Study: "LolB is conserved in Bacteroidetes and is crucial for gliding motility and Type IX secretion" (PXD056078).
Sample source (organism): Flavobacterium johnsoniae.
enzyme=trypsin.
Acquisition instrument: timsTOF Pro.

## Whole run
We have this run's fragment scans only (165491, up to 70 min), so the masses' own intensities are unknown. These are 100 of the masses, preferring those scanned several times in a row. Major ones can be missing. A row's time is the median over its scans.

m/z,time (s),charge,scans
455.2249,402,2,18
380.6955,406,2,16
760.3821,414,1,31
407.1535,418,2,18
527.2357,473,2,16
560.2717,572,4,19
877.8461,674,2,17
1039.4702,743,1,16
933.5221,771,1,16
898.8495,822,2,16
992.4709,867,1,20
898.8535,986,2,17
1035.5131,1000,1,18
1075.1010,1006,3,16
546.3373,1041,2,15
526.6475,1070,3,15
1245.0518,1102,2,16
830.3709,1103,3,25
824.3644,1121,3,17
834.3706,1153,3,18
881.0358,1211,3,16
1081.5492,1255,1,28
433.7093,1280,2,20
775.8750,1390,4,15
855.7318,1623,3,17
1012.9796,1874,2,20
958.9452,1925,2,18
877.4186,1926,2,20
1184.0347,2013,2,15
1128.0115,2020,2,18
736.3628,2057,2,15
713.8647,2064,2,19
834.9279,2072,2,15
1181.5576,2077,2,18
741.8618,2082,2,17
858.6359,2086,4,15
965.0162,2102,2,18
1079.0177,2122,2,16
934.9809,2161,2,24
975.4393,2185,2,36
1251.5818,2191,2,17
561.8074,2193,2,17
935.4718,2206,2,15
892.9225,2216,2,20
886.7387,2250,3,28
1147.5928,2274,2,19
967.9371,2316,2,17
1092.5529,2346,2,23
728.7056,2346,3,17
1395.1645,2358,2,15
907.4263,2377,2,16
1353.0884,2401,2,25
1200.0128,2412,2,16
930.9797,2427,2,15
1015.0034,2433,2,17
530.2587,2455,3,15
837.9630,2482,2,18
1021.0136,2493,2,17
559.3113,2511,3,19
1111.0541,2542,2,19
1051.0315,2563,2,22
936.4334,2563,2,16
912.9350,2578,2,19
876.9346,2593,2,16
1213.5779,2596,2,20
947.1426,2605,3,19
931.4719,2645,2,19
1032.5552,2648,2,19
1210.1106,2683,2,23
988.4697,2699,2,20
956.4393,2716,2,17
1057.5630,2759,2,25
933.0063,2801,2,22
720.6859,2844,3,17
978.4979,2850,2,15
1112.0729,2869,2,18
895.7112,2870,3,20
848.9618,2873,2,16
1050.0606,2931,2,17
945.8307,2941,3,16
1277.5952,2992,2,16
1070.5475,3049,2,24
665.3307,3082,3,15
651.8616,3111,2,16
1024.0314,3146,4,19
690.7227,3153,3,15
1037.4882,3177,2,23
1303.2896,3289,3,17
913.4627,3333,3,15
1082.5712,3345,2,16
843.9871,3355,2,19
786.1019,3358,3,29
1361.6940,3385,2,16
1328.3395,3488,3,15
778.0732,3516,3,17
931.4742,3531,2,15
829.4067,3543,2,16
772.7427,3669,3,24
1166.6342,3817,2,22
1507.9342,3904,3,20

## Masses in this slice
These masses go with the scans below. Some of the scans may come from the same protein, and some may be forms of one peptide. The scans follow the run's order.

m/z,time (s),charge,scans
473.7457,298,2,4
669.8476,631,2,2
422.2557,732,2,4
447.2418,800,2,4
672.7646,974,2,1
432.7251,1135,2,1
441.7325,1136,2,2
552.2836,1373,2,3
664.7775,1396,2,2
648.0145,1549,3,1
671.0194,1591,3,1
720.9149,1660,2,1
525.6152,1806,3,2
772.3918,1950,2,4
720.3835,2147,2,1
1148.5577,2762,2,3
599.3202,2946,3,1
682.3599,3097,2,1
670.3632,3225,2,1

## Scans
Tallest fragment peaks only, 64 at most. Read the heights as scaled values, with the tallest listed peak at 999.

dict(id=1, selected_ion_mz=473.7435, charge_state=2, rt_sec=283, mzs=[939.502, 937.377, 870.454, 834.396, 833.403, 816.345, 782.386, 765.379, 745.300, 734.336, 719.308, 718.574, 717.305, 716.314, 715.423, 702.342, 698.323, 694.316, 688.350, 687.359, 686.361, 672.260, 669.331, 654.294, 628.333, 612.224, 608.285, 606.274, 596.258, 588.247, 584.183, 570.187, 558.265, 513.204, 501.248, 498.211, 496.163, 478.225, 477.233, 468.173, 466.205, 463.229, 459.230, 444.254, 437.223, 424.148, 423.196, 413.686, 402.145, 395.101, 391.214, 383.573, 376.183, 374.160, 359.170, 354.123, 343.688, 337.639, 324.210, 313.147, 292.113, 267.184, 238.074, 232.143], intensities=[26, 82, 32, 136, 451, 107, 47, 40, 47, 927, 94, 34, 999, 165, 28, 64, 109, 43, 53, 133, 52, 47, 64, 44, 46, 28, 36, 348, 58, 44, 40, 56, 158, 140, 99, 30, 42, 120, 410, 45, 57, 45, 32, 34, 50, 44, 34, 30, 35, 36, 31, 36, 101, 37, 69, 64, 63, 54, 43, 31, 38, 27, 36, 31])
Peak annotations: 376.18 y4 | 477.23 y5 +T | 606.27 y6 +E | 734.34 y7 +Q | 833.40 y8 +V | 628.33 b6 | 717.31 y7-NH3
Ranked matches: {"IVQETGDGK": "99%"}
Source protein: Fjo10 (fjo10, Q9EZL5)

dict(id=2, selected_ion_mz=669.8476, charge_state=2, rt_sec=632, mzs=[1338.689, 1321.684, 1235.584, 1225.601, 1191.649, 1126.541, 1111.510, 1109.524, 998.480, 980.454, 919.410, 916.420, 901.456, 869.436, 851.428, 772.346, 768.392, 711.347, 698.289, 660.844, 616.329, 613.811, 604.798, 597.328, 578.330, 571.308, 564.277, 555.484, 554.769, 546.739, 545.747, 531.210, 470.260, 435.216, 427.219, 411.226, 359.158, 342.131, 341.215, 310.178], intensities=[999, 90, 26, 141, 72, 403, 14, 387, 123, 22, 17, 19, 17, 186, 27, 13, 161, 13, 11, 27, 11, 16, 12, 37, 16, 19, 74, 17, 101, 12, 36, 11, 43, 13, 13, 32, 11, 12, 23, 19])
Relative to scan 1, the neutral mass is about 392.21 Da heavier. Shifted by that mass: that scan's y4 to 768.39 (y7 here), y5 to 869.44 (y8 here), y6 to 998.48 (y9 here), y7 to 1126.54 (y10 here), y8 to 1225.60 (y11 here).
Peak annotations: 310.18 y2 +YK | 411.23 y3 +T | 768.39 y7 | 869.44 y8 +T | 435.22 y8 2+ | 998.48 y9 +E | 1126.54 y10 +Q | 1225.60 y11 +V | 341.22 b3 +IVQ | 470.26 b4 +E | 571.31 b5 +T | 578.33 y5-H2O | 851.43 y8-H2O | 980.45 y9-H2O | 1109.52 y10-NH3 | 554.77 y10-H2O 2+ | 604.80 y11-NH3 2+ | 660.84 prec-H2O 2+ | 1338.69 prec | 359.16 internal-QET
Ranked matches: {"IVQETGDGKTYK": "99%"}
Source protein: Fjo10 (fjo10, Q9EZL5)

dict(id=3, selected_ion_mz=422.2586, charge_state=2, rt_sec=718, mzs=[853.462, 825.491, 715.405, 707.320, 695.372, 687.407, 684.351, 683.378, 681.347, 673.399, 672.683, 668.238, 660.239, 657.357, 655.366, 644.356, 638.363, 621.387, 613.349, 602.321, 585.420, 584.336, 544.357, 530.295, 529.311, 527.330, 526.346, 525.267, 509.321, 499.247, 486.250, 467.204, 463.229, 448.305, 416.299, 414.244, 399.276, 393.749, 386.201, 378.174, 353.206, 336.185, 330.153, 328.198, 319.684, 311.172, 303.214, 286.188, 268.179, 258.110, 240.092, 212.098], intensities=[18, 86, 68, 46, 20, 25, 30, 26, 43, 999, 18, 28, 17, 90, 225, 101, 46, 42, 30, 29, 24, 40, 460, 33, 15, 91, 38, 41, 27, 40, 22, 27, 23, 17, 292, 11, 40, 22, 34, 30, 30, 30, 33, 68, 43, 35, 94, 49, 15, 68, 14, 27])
Peak annotations: 303.21 y2 +KR | 416.30 y3 +I | 544.36 y4 +Q | 673.40 y5 +E | 393.75 y6 2+ +I | 286.19 y2-NH3 | 399.28 y3-NH3 | 526.35 y4-H2O | 527.33 y4-NH3 | 328.20 y5-H2O 2+ | 258.11 internal-EQ
Ranked matches: {"GIEQIKR": "95%"}
Source protein: Candidate alpha-glycosyltransferase Glycosyltransferase family 4 (Fjoh_2513, A5FGX5)

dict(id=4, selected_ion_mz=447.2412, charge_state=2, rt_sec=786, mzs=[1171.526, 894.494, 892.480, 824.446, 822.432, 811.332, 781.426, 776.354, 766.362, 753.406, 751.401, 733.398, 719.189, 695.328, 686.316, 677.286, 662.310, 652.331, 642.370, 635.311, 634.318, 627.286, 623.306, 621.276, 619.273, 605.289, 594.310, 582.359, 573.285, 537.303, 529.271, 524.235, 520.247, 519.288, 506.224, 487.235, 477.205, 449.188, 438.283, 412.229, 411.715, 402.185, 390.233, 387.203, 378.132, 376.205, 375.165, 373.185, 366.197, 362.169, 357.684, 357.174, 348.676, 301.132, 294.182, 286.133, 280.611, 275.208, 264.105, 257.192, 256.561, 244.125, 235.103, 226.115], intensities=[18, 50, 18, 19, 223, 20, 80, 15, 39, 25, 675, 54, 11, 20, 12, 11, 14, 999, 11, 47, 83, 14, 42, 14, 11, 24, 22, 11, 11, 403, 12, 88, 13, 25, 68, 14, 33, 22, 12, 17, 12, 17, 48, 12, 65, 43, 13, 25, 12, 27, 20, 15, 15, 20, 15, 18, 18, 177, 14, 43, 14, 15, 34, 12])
Peak annotations: 275.21 y2 +KK | 390.23 y3 +D | 537.30 y4 +F | 652.33 y5 +D | 751.40 y6 +V | 376.21 y6 2+ | 822.43 y7 +A | 411.72 y7 2+ | 357.17 b4 | 619.27 b6 +FD | 519.29 y4-H2O | 634.32 y5-H2O | 635.31 y5-NH3 | 733.40 y6-H2O | 362.17 internal-VDF | 378.13 internal-DFD | 506.22 internal-DFDK
Ranked matches: {"AAVDFDKK": "99%"}
Source protein: Fjo10 (fjo10, Q9EZL5)

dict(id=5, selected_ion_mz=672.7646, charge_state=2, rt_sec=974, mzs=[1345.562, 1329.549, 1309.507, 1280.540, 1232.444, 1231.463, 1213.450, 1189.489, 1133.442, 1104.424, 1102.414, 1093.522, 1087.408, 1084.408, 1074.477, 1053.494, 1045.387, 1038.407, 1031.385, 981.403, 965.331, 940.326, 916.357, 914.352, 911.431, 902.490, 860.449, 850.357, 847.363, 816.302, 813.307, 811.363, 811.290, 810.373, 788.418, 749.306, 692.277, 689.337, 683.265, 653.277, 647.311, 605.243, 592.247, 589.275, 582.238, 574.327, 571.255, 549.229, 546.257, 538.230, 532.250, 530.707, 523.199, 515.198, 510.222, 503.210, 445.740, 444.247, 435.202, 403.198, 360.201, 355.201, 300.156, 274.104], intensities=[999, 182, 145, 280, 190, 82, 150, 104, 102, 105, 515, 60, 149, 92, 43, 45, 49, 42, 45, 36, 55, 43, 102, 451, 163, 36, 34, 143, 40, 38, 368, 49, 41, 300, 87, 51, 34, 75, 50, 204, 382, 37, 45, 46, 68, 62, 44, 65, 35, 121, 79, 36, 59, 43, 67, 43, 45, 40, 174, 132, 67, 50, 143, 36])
Peak annotations: 435.20 y4 | 582.24 y5 +M(ox) | 653.28 y6 +A | 813.31 y7 +C(cam) | 914.35 y8 +T | 1045.39 y9 +M | 523.20 y9 2+ | 1102.41 y10 +G | 1231.46 y11 +E | 300.16 b3 +IEG | 532.25 b5 +MT | 692.28 b6 +C(cam) | 589.28 y6-CH4SO | 749.31 y7-CH4SO | 850.36 y8-CH4SO | 981.40 y9-CH4SO | 1084.41 y10-H2O | 1213.45 y11-H2O
Ranked matches: {"IEGMTC(cam)AM(ox)GC(cam)AK": "90%"}
Source protein: Fjo10 (fjo10, Q9EZL5)

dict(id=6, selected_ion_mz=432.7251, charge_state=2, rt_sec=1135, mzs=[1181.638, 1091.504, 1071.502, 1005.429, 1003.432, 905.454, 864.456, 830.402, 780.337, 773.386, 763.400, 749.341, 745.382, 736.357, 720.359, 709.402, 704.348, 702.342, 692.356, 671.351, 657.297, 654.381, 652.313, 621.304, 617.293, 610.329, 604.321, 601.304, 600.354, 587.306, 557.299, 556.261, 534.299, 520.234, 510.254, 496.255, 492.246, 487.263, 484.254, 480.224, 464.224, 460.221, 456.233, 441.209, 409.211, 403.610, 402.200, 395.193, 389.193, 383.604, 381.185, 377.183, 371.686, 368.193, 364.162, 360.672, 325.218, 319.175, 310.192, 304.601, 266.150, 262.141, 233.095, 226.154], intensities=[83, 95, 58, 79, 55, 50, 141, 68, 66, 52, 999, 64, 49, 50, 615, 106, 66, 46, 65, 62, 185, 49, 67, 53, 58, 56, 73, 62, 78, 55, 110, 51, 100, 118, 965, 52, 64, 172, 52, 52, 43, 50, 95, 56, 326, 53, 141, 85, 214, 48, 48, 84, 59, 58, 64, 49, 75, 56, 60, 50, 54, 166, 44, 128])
Peak annotations: 262.14 y2 +DK | 409.21 y3 +F | 510.25 y4 +T | 692.36 y6 +T(-h2o)V | 763.40 y7 +A | 492.25 y4-H2O | 745.38 y7-H2O
Ranked matches: {"TAT(-h2o)VTFDK": "80%", "something else": "20%"}
Source protein: Fjo10 (fjo10, Q9EZL5), if the peptide is right

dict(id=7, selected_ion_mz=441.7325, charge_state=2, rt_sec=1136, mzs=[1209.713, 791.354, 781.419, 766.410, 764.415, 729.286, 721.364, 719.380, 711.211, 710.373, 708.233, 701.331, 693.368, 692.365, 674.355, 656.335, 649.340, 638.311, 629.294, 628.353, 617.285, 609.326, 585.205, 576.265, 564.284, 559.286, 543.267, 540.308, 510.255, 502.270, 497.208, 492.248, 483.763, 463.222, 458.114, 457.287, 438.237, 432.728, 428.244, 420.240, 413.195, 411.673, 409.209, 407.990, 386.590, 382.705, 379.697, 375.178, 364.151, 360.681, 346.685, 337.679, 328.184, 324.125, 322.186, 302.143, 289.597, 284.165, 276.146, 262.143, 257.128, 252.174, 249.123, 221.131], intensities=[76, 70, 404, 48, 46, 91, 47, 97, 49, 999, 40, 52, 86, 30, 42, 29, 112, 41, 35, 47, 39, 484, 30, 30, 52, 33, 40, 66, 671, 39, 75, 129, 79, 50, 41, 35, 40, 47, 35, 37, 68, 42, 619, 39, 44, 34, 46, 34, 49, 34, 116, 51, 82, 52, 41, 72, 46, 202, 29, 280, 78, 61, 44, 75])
Peak annotations: 262.14 y2 +DK | 409.21 y3 +F | 510.26 y4 +T | 609.33 y5 +V | 710.37 y6 +T | 781.42 y7 +A | 492.25 y4-H2O | 692.37 y6-H2O | 346.69 y6-H2O 2+ | 432.73 prec-H2O 2+ | 221.13 internal-TF-CO | 249.12 internal-TF | 364.15 internal-TFD | 463.22 internal-VTFD
Ranked matches: {"TATVTFDK": "99%"}
Source protein: Fjo10 (fjo10, Q9EZL5)

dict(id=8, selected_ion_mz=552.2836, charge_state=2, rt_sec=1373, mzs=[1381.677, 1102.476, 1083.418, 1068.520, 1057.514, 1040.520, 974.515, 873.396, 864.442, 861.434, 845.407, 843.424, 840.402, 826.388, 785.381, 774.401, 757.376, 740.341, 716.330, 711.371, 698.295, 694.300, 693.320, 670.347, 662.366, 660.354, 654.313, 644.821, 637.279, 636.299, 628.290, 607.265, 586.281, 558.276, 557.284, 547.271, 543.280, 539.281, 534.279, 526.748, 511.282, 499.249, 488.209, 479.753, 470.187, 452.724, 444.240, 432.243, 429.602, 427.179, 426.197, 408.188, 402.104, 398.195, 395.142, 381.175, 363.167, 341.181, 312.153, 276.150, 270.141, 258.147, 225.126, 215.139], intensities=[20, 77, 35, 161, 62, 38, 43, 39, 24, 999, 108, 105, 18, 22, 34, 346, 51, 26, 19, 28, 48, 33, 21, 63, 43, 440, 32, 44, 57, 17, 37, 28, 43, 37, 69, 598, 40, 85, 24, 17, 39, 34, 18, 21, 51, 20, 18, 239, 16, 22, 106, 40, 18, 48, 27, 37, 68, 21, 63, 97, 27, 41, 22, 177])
Peak annotations: 276.15 y2 +EK | 432.24 y4 +GV | 547.27 y5 +D | 660.35 y6 +L | 774.40 y7 +N | 861.43 y8 +S | 974.52 y9 +L | 557.28 b5 | 258.15 y2-H2O | 757.38 y7-NH3 | 843.42 y8-H2O | 225.13 b2-H2O | 312.15 b3-H2O | 426.20 b4-H2O | 427.18 b4-NH3 | 539.28 b5-H2O | 654.31 b6-H2O | 215.14 a2 | 543.28 prec-H2O 2+
Ranked matches: {"ELSNLDGVEK": "99%"}
Source protein: Fjo10 (fjo10, Q9EZL5)

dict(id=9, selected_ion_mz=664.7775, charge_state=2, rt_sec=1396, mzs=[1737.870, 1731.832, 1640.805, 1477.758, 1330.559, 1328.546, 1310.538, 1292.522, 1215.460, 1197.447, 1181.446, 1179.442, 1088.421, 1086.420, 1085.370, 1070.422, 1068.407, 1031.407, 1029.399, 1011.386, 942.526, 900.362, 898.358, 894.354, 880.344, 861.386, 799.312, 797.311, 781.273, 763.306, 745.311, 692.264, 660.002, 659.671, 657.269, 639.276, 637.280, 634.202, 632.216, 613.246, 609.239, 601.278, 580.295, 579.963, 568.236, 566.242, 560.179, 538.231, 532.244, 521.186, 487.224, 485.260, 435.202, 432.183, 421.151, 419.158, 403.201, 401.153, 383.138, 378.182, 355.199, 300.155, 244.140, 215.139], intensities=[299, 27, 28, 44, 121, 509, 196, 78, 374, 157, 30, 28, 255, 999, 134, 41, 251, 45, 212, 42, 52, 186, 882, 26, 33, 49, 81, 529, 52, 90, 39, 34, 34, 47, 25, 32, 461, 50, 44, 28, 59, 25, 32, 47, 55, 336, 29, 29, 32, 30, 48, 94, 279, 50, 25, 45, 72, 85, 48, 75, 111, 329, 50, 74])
Compared with scan 5, this peptide measures about 15.97 Da lighter. Shared peaks include scan 5's b3, b5 and y4. Moved by the same mass: that scan's y8 to 898.36, y9 to 1029.40, y10 to 1086.42.
Peak annotations: 378.18 y3 +C(cam)AK | 435.20 y4 +G | 566.24 y5 +M | 637.28 y6 +A | 797.31 y7 +C(cam) | 898.36 y8 +T | 1029.40 y9 +M | 1086.42 y10 +G | 1215.46 y11 +E | 300.16 b3 +IEG | 532.24 b5 +MT | 763.31 b7 +C(cam)A | 894.35 b8 +M | 880.34 y8-H2O | 1011.39 y9-H2O | 1068.41 y10-H2O | 1197.45 y11-H2O | 215.14 a2 | 1328.55 prec | 419.16 internal-EGMT
Ranked matches: {"IEGMTC(cam)AMGC(cam)AK": "99%"}
Source protein: Fjo10 (fjo10, Q9EZL5)
Probable co-eluting peptide: EKPYFEASTGADKPVEVK/3 at m/z 665.68, with 355.20 b3 | 942.53 y9 | 1477.76 y14 | 1737.87 y16

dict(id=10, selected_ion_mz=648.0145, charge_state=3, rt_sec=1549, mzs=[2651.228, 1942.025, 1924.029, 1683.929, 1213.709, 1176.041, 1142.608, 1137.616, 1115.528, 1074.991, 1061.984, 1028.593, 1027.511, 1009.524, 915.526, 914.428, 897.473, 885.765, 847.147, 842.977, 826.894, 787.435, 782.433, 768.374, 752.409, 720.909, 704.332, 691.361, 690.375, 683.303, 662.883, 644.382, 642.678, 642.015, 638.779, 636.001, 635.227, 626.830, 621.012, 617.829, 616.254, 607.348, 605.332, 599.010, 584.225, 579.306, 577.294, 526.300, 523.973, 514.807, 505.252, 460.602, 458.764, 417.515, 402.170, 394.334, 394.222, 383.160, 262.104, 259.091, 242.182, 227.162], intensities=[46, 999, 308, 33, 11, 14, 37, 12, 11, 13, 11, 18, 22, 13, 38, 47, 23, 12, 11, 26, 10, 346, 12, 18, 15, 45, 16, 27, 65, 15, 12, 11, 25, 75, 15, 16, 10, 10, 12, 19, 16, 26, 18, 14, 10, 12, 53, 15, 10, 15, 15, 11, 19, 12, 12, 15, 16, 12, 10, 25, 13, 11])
Peak annotations: 577.29 y5 | 690.38 y6 +L | 787.44 y7 +P | 394.22 y7 2+ | 915.53 y8 +K | 1028.59 y9 +I | 514.81 y9 2+ | 1213.71 y11 +AN | 607.35 y11 2+ | 720.91 y13 2+ +NL | 1683.93 y15 +DK | 259.09 b2 +EE | 616.25 b5 +DKN | 914.43 b8 +LAN | 1027.51 b9 +I | 626.83 b11 2+ +KP | 505.25 b9-H2O 2+ | 617.83 b11-H2O 2+ | 642.02 prec-H2O 3+ | 1942.03 prec
Ranked matches: {"EEDKNLANIKPLETTAR": "99%"}
Source protein: Fjo10 (fjo10, Q9EZL5)

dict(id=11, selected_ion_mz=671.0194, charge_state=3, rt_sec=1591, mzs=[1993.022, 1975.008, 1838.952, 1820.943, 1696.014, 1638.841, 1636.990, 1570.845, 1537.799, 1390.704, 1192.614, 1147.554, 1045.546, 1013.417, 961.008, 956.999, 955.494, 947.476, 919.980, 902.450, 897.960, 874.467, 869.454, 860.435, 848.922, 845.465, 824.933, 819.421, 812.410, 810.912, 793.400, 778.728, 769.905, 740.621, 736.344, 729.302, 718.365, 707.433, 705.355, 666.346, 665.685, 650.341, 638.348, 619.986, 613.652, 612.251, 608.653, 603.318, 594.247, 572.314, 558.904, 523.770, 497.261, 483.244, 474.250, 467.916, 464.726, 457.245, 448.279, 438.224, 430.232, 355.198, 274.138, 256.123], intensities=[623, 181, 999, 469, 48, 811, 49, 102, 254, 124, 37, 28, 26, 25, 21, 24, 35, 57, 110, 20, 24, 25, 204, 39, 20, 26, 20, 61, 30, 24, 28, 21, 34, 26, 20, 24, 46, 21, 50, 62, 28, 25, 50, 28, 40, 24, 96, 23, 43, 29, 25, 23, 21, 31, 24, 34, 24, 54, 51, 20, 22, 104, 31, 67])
Against scan 7, this peptide measures about 1128.59 Da heavier. Moved by the same mass: that scan's y2 to 1390.70 (y12 here), y3 to 1537.80 (y13 here), y4 to 1638.84 (y14 here), y6 to 1838.95 (y16 here).
Peak annotations: 448.28 y4 | 819.42 y7 +NQE | 947.48 y8 +Q | 523.77 y9 2+ +V | 638.35 y11 2+ +KT | 1390.70 y12 +D | 1537.80 y13 +F | 1638.84 y14 +T | 869.45 y15 2+ +V | 1838.95 y16 +T | 919.98 y16 2+ | 613.65 y16 3+ | 955.49 y17 2+ +A | 274.14 b3 +TAT | 474.25 b5 +VT | 736.34 b7 +FD | 483.24 b9 2+ +KT | 1192.61 b11 +VQ | 810.91 y14-H2O 2+ | 860.44 y15-H2O 2+ | 1820.94 y16-H2O | 355.20 b4-H2O | 603.32 b6-H2O
Ranked matches: {"TATVTFDKTVQNQESLTK": "99%"}
Source protein: Fjo10 (fjo10, Q9EZL5)

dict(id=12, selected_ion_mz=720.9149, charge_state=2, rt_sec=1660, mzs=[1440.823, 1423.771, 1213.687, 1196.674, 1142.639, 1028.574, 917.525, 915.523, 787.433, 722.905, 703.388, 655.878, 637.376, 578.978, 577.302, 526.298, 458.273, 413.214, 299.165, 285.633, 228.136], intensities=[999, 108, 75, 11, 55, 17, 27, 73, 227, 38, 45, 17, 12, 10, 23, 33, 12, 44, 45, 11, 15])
Compared with scan 10, the neutral mass is about 501.21 Da lighter. Recurring here: scan 10's y5, y7, y8 and y11. Shifted by that mass: scan 10's b8 to 413.21 (b4 here), b9 to 526.30 (b5 here).
Peak annotations: 577.30 y5 | 787.43 y7 +PL | 915.52 y8 +K | 458.27 y8 2+ | 1142.64 y10 +NI | 1213.69 y11 +A | 228.14 b2 +NL | 413.21 b4 +AN | 526.30 b5 +I | 1196.67 y11-NH3 | 637.38 b6-NH3 | 1440.82 prec
Ranked matches: {"NLANIKPLETTAR": "99%"}
Source protein: Fjo10 (fjo10, Q9EZL5)

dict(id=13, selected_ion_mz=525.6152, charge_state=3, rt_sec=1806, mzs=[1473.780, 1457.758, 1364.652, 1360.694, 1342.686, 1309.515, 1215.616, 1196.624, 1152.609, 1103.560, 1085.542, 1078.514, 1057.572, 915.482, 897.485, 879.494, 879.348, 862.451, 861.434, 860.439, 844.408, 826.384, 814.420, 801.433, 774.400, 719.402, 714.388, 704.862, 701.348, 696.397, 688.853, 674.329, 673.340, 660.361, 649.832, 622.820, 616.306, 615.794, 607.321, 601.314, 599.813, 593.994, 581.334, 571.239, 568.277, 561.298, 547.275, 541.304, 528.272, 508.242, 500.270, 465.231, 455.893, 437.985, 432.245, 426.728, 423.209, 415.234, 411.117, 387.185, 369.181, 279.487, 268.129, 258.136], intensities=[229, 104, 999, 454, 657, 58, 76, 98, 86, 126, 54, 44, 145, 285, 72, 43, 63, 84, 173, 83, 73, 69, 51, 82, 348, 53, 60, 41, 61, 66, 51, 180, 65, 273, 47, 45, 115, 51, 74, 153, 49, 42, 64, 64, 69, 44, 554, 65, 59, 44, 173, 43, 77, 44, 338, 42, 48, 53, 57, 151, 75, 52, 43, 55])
Relative to scan 8, the neutral mass is about 471.27 Da heavier. The peaks in common include scan 8's y4, y5, y6, y7 and y8.
Peak annotations: 432.25 y4 | 547.28 y5 +D | 660.36 y6 +L | 774.40 y7 +N | 861.43 y8 +S | 1103.56 y10 +EL | 1360.69 y12 +EK | 1473.78 y13 +I | 601.31 b5 | 801.43 b7 +LS | 915.48 b8 +N | 844.41 y8-NH3 | 1085.54 y10-H2O | 607.32 y11-H2O 2+ | 1342.69 y12-H2O | 696.40 b6-H2O | 387.19 internal-EKE | 500.27 internal-IEKE
Ranked matches: {"TIEKELSNLDGVEK": "99%"}
Source protein: Fjo10 (fjo10, Q9EZL5)

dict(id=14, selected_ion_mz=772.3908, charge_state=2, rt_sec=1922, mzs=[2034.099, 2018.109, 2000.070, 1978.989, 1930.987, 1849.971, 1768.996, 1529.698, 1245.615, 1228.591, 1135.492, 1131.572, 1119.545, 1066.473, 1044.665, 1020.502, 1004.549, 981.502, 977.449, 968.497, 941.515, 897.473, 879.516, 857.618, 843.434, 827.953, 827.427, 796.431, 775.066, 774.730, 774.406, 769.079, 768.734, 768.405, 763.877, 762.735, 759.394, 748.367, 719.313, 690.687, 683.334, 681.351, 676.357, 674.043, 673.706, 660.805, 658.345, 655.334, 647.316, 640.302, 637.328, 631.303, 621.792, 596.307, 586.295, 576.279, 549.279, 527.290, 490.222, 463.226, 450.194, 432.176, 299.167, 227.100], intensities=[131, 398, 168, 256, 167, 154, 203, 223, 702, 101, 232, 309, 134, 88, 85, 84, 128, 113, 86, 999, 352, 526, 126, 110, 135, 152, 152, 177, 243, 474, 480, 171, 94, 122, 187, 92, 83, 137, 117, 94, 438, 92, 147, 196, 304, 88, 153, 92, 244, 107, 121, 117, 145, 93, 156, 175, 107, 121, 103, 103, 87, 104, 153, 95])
Peak annotations: -
Ranked matches: none found

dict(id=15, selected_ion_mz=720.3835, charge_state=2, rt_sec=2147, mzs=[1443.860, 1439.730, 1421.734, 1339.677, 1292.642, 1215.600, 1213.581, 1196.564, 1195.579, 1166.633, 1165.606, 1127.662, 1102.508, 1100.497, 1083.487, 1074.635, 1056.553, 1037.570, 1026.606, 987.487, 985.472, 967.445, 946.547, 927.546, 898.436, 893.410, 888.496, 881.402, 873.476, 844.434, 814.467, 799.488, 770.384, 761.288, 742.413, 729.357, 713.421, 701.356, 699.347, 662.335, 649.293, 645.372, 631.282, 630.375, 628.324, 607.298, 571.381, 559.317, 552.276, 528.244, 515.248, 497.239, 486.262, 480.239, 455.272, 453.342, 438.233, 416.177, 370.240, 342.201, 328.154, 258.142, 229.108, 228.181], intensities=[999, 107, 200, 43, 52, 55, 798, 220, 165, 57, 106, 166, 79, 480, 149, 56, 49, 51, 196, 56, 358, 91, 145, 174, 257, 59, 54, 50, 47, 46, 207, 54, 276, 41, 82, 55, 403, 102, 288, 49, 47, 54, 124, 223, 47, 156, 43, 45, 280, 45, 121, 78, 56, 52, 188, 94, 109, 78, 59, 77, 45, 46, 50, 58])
Peak annotations: 438.23 y3 +YQK | 552.28 y4 +N | 699.35 y5 +F | 770.38 y6 +A | 898.44 y7 +Q | 985.47 y8 +S | 1100.50 y9 +D | 1213.58 y10 +L | 607.30 y10 2+ | 888.50 b8 | 1165.61 b10 +NY | 258.14 y2-NH3 | 881.40 y7-NH3 | 967.45 y8-H2O | 1083.49 y9-NH3 | 1195.58 y10-H2O | 1196.56 y10-NH3 | 342.20 internal-ILD
Ranked matches: {"IILDSQAFNYQK": "99%"}
Source protein: Candidate alpha-glycosyltransferase Glycosyltransferase family 4 (Fjoh_2513, A5FGX5)

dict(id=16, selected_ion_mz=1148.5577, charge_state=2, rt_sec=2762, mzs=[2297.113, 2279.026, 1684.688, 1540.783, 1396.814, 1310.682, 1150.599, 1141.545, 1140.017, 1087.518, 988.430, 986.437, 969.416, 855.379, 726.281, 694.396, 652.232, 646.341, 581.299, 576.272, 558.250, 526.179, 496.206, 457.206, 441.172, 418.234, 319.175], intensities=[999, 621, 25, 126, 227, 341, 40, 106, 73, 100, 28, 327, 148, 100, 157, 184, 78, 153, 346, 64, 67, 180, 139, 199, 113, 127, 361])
Peak annotations: 319.18 y3 +GSR | 418.23 y4 +V | 581.30 y5 +Y | 694.40 y6 +L | 1310.68 y11 | 457.21 b4 | 558.25 b5 +T | 986.44 b9 | 969.42 b9-NH3
Ranked matches: {"VNENTEADLPENYILYVGSR": "90%"}
Source protein: Candidate alpha-glycosyltransferase Glycosyltransferase family 4 (Fjoh_2513, A5FGX5)

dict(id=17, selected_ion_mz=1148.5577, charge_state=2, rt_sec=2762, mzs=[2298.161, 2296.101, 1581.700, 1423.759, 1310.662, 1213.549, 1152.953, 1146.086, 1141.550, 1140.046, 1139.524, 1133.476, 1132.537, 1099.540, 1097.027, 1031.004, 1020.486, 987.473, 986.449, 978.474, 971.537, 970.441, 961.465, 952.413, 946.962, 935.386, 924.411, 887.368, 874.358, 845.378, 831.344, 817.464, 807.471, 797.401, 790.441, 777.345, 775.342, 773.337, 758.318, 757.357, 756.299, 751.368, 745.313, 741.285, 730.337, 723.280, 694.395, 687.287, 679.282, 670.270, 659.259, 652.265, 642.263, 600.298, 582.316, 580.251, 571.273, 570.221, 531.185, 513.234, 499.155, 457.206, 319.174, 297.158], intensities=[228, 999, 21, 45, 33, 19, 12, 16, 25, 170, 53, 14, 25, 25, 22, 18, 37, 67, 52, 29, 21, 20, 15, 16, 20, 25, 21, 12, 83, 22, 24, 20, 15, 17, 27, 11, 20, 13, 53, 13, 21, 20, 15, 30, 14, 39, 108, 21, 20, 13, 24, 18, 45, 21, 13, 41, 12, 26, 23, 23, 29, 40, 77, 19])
Same precursor as scan 16 and at about the same time. Shared peaks include scan 16's b4, b9, y3, y6 and y11.
Peak annotations: 319.17 y3 +GSR | 694.40 y6 +LYV | 807.47 y7 +I | 1310.66 y11 | 1423.76 y12 +L | 457.21 b4 | 687.29 b6 +TE | 758.32 b7 +A | 986.45 b9 +DL | 790.44 y7-NH3 | 670.27 b6-NH3 | 730.34 a7 | 1140.05 prec-NH3 2+ | 2296.10 prec
Ranked matches: {"VNENTEADLPENYILYVGSR": "90%"}
Source protein: Candidate alpha-glycosyltransferase Glycosyltransferase family 4 (Fjoh_2513, A5FGX5)

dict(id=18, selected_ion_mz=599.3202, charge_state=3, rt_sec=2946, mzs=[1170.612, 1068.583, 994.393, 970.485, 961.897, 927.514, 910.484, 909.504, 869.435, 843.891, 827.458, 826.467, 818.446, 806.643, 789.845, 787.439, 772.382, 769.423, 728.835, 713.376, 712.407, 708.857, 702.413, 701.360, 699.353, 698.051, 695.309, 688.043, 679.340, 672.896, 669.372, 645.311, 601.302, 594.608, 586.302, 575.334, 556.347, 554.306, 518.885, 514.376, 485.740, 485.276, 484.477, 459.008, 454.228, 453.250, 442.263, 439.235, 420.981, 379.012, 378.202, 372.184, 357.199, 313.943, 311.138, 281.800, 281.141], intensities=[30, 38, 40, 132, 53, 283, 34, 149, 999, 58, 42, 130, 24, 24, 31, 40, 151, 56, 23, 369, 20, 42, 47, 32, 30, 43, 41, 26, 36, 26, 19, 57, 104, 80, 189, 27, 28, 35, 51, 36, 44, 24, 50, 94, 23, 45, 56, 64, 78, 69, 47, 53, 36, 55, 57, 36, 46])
Peak annotations: 439.24 y3 +YTR | 586.30 y4 +F | 772.38 y5 +W | 869.44 y6 +P | 970.49 y7 +T | 485.74 y7 2+ | 713.38 b6 | 357.20 b6 2+ | 826.47 b7 +I | 927.51 b8 +T | 453.25 b4-H2O | 454.23 b4-NH3 | 909.50 b8-H2O | 910.48 b8-NH3 | 311.14 internal-FY
Ranked matches: {"KDNLEIITPWFYTR": "90%"}
Source protein: Candidate alpha-glycosyltransferase Glycosyltransferase family 4 (Fjoh_2513, A5FGX5)

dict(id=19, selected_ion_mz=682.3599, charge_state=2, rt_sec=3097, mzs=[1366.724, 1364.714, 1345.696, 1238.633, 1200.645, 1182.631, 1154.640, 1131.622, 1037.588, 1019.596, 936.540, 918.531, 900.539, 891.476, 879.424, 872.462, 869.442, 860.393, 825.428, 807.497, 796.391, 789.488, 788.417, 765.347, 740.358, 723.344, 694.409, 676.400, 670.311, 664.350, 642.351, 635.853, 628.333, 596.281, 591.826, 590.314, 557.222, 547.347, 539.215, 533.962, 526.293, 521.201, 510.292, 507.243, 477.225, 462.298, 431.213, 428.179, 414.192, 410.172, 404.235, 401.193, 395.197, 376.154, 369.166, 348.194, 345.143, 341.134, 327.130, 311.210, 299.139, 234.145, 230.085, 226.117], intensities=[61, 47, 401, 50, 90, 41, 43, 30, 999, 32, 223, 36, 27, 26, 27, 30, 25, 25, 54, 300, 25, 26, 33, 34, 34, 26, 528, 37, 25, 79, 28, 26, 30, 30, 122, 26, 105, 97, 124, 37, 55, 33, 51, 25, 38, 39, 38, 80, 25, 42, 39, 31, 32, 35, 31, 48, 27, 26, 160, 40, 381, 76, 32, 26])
Peak annotations: 234.15 y2 +SK | 547.35 y5 +SIL | 694.41 y6 +F | 807.50 y7 +I | 936.54 y8 +E | 1037.59 y9 +T | 1200.65 y10 +Y | 327.13 b2 +YY | 428.18 b3 +T | 557.22 b4 +E | 670.31 b5 +I | 676.40 y6-H2O | 789.49 y7-H2O | 918.53 y8-H2O | 1019.60 y9-H2O | 510.29 y9-H2O 2+ | 1182.63 y10-H2O | 591.83 y10-H2O 2+ | 410.17 b3-H2O | 539.22 b4-H2O | 299.14 a2 | 348.19 internal-IFS | 507.24 internal-YTEI
Ranked matches: {"YYTEIFSILSK": "99%"}
Source protein: Candidate alpha-glycosyltransferase Glycosyltransferase family 4 (Fjoh_2513, A5FGX5)

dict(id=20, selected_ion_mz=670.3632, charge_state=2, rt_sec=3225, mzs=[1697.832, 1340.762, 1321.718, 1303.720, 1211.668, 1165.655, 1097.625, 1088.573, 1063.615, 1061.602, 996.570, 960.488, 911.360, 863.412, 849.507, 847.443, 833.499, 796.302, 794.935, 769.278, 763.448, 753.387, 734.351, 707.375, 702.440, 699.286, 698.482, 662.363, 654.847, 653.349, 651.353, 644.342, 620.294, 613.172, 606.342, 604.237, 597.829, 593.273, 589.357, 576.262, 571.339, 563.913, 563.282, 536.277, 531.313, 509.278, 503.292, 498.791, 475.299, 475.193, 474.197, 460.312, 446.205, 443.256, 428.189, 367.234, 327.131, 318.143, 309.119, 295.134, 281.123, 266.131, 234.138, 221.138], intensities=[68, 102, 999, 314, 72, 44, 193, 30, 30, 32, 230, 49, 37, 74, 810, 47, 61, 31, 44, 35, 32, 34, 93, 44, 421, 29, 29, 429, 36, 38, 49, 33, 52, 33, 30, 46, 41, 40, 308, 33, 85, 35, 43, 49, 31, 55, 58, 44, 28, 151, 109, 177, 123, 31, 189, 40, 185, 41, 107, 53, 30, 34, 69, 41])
Peak annotations: 460.31 y4 | 589.36 y5 +E | 702.44 y6 +L | 849.51 y7 +F | 996.57 y8 +F | 498.79 y8 2+ | 1097.63 y9 +T | 1211.67 y10 +N | 606.34 y10 2+ | 571.34 y5-H2O | 597.83 y10-NH3 2+ | 327.13 b3-NH3 | 474.20 b4-NH3 | 734.35 b6-NH3 | 1088.57 b9-H2O | 509.28 internal-TFFL
Ranked matches: {"QNTFFLELLSK": "99%"}
Source protein: Candidate alpha-glycosyltransferase Glycosyltransferase family 4 (Fjoh_2513, A5FGX5)

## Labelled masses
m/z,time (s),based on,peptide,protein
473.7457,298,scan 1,IVQETGDGK,fjo10
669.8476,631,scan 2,IVQETGDGKTYK,fjo10
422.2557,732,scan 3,GIEQIKR,Candidate alpha-glycosyltransferase Glycosyltransferase family 4 (A5FGX5)
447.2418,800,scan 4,AAVDFDKK,fjo10
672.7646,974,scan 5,IEGMTC(cam)AM(ox)GC(cam)AK,fjo10
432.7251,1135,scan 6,TAT(-h2o)VTFDK (uncertain),"fjo10, if the peptide is right"
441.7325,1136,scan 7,TATVTFDK,fjo10
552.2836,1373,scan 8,ELSNLDGVEK,fjo10
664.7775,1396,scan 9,IEGMTC(cam)AMGC(cam)AK,fjo10
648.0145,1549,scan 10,EEDKNLANIKPLETTAR,fjo10
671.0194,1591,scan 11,TATVTFDKTVQNQESLTK,fjo10
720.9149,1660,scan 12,NLANIKPLETTAR,fjo10
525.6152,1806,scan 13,TIEKELSNLDGVEK,fjo10
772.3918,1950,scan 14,unlabelled,-
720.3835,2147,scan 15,IILDSQAFNYQK,Candidate alpha-glycosyltransferase Glycosyltransferase family 4 (A5FGX5)
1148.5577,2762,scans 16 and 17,VNENTEADLPENYILYVGSR,Candidate alpha-glycosyltransferase Glycosyltransferase family 4 (A5FGX5)
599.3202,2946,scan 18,KDNLEIITPWFYTR,Candidate alpha-glycosyltransferase Glycosyltransferase family 4 (A5FGX5)
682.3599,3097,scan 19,YYTEIFSILSK,Candidate alpha-glycosyltransferase Glycosyltransferase family 4 (A5FGX5)
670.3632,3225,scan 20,QNTFFLELLSK,Candidate alpha-glycosyltransferase Glycosyltransferase family 4 (A5FGX5)

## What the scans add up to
- Scans 1, 2, 4, 5, 7, 8, 9, 10, 11, 12 and 13: 10 peptides of Fjo10 (fjo10, Q9EZL5). These scans cover residues 23-39 and 56-119 of its 125 residues. Scan 6 may belong here too.
- Scans 3, 15, 16, 17, 18, 19 and 20: 6 peptides of Candidate alpha-glycosyltransferase Glycosyltransferase family 4 (Fjoh_2513, A5FGX5). These scans cover residues 4-15, 22-46, 62-72, 190-209 and 350-356 of its 377 residues.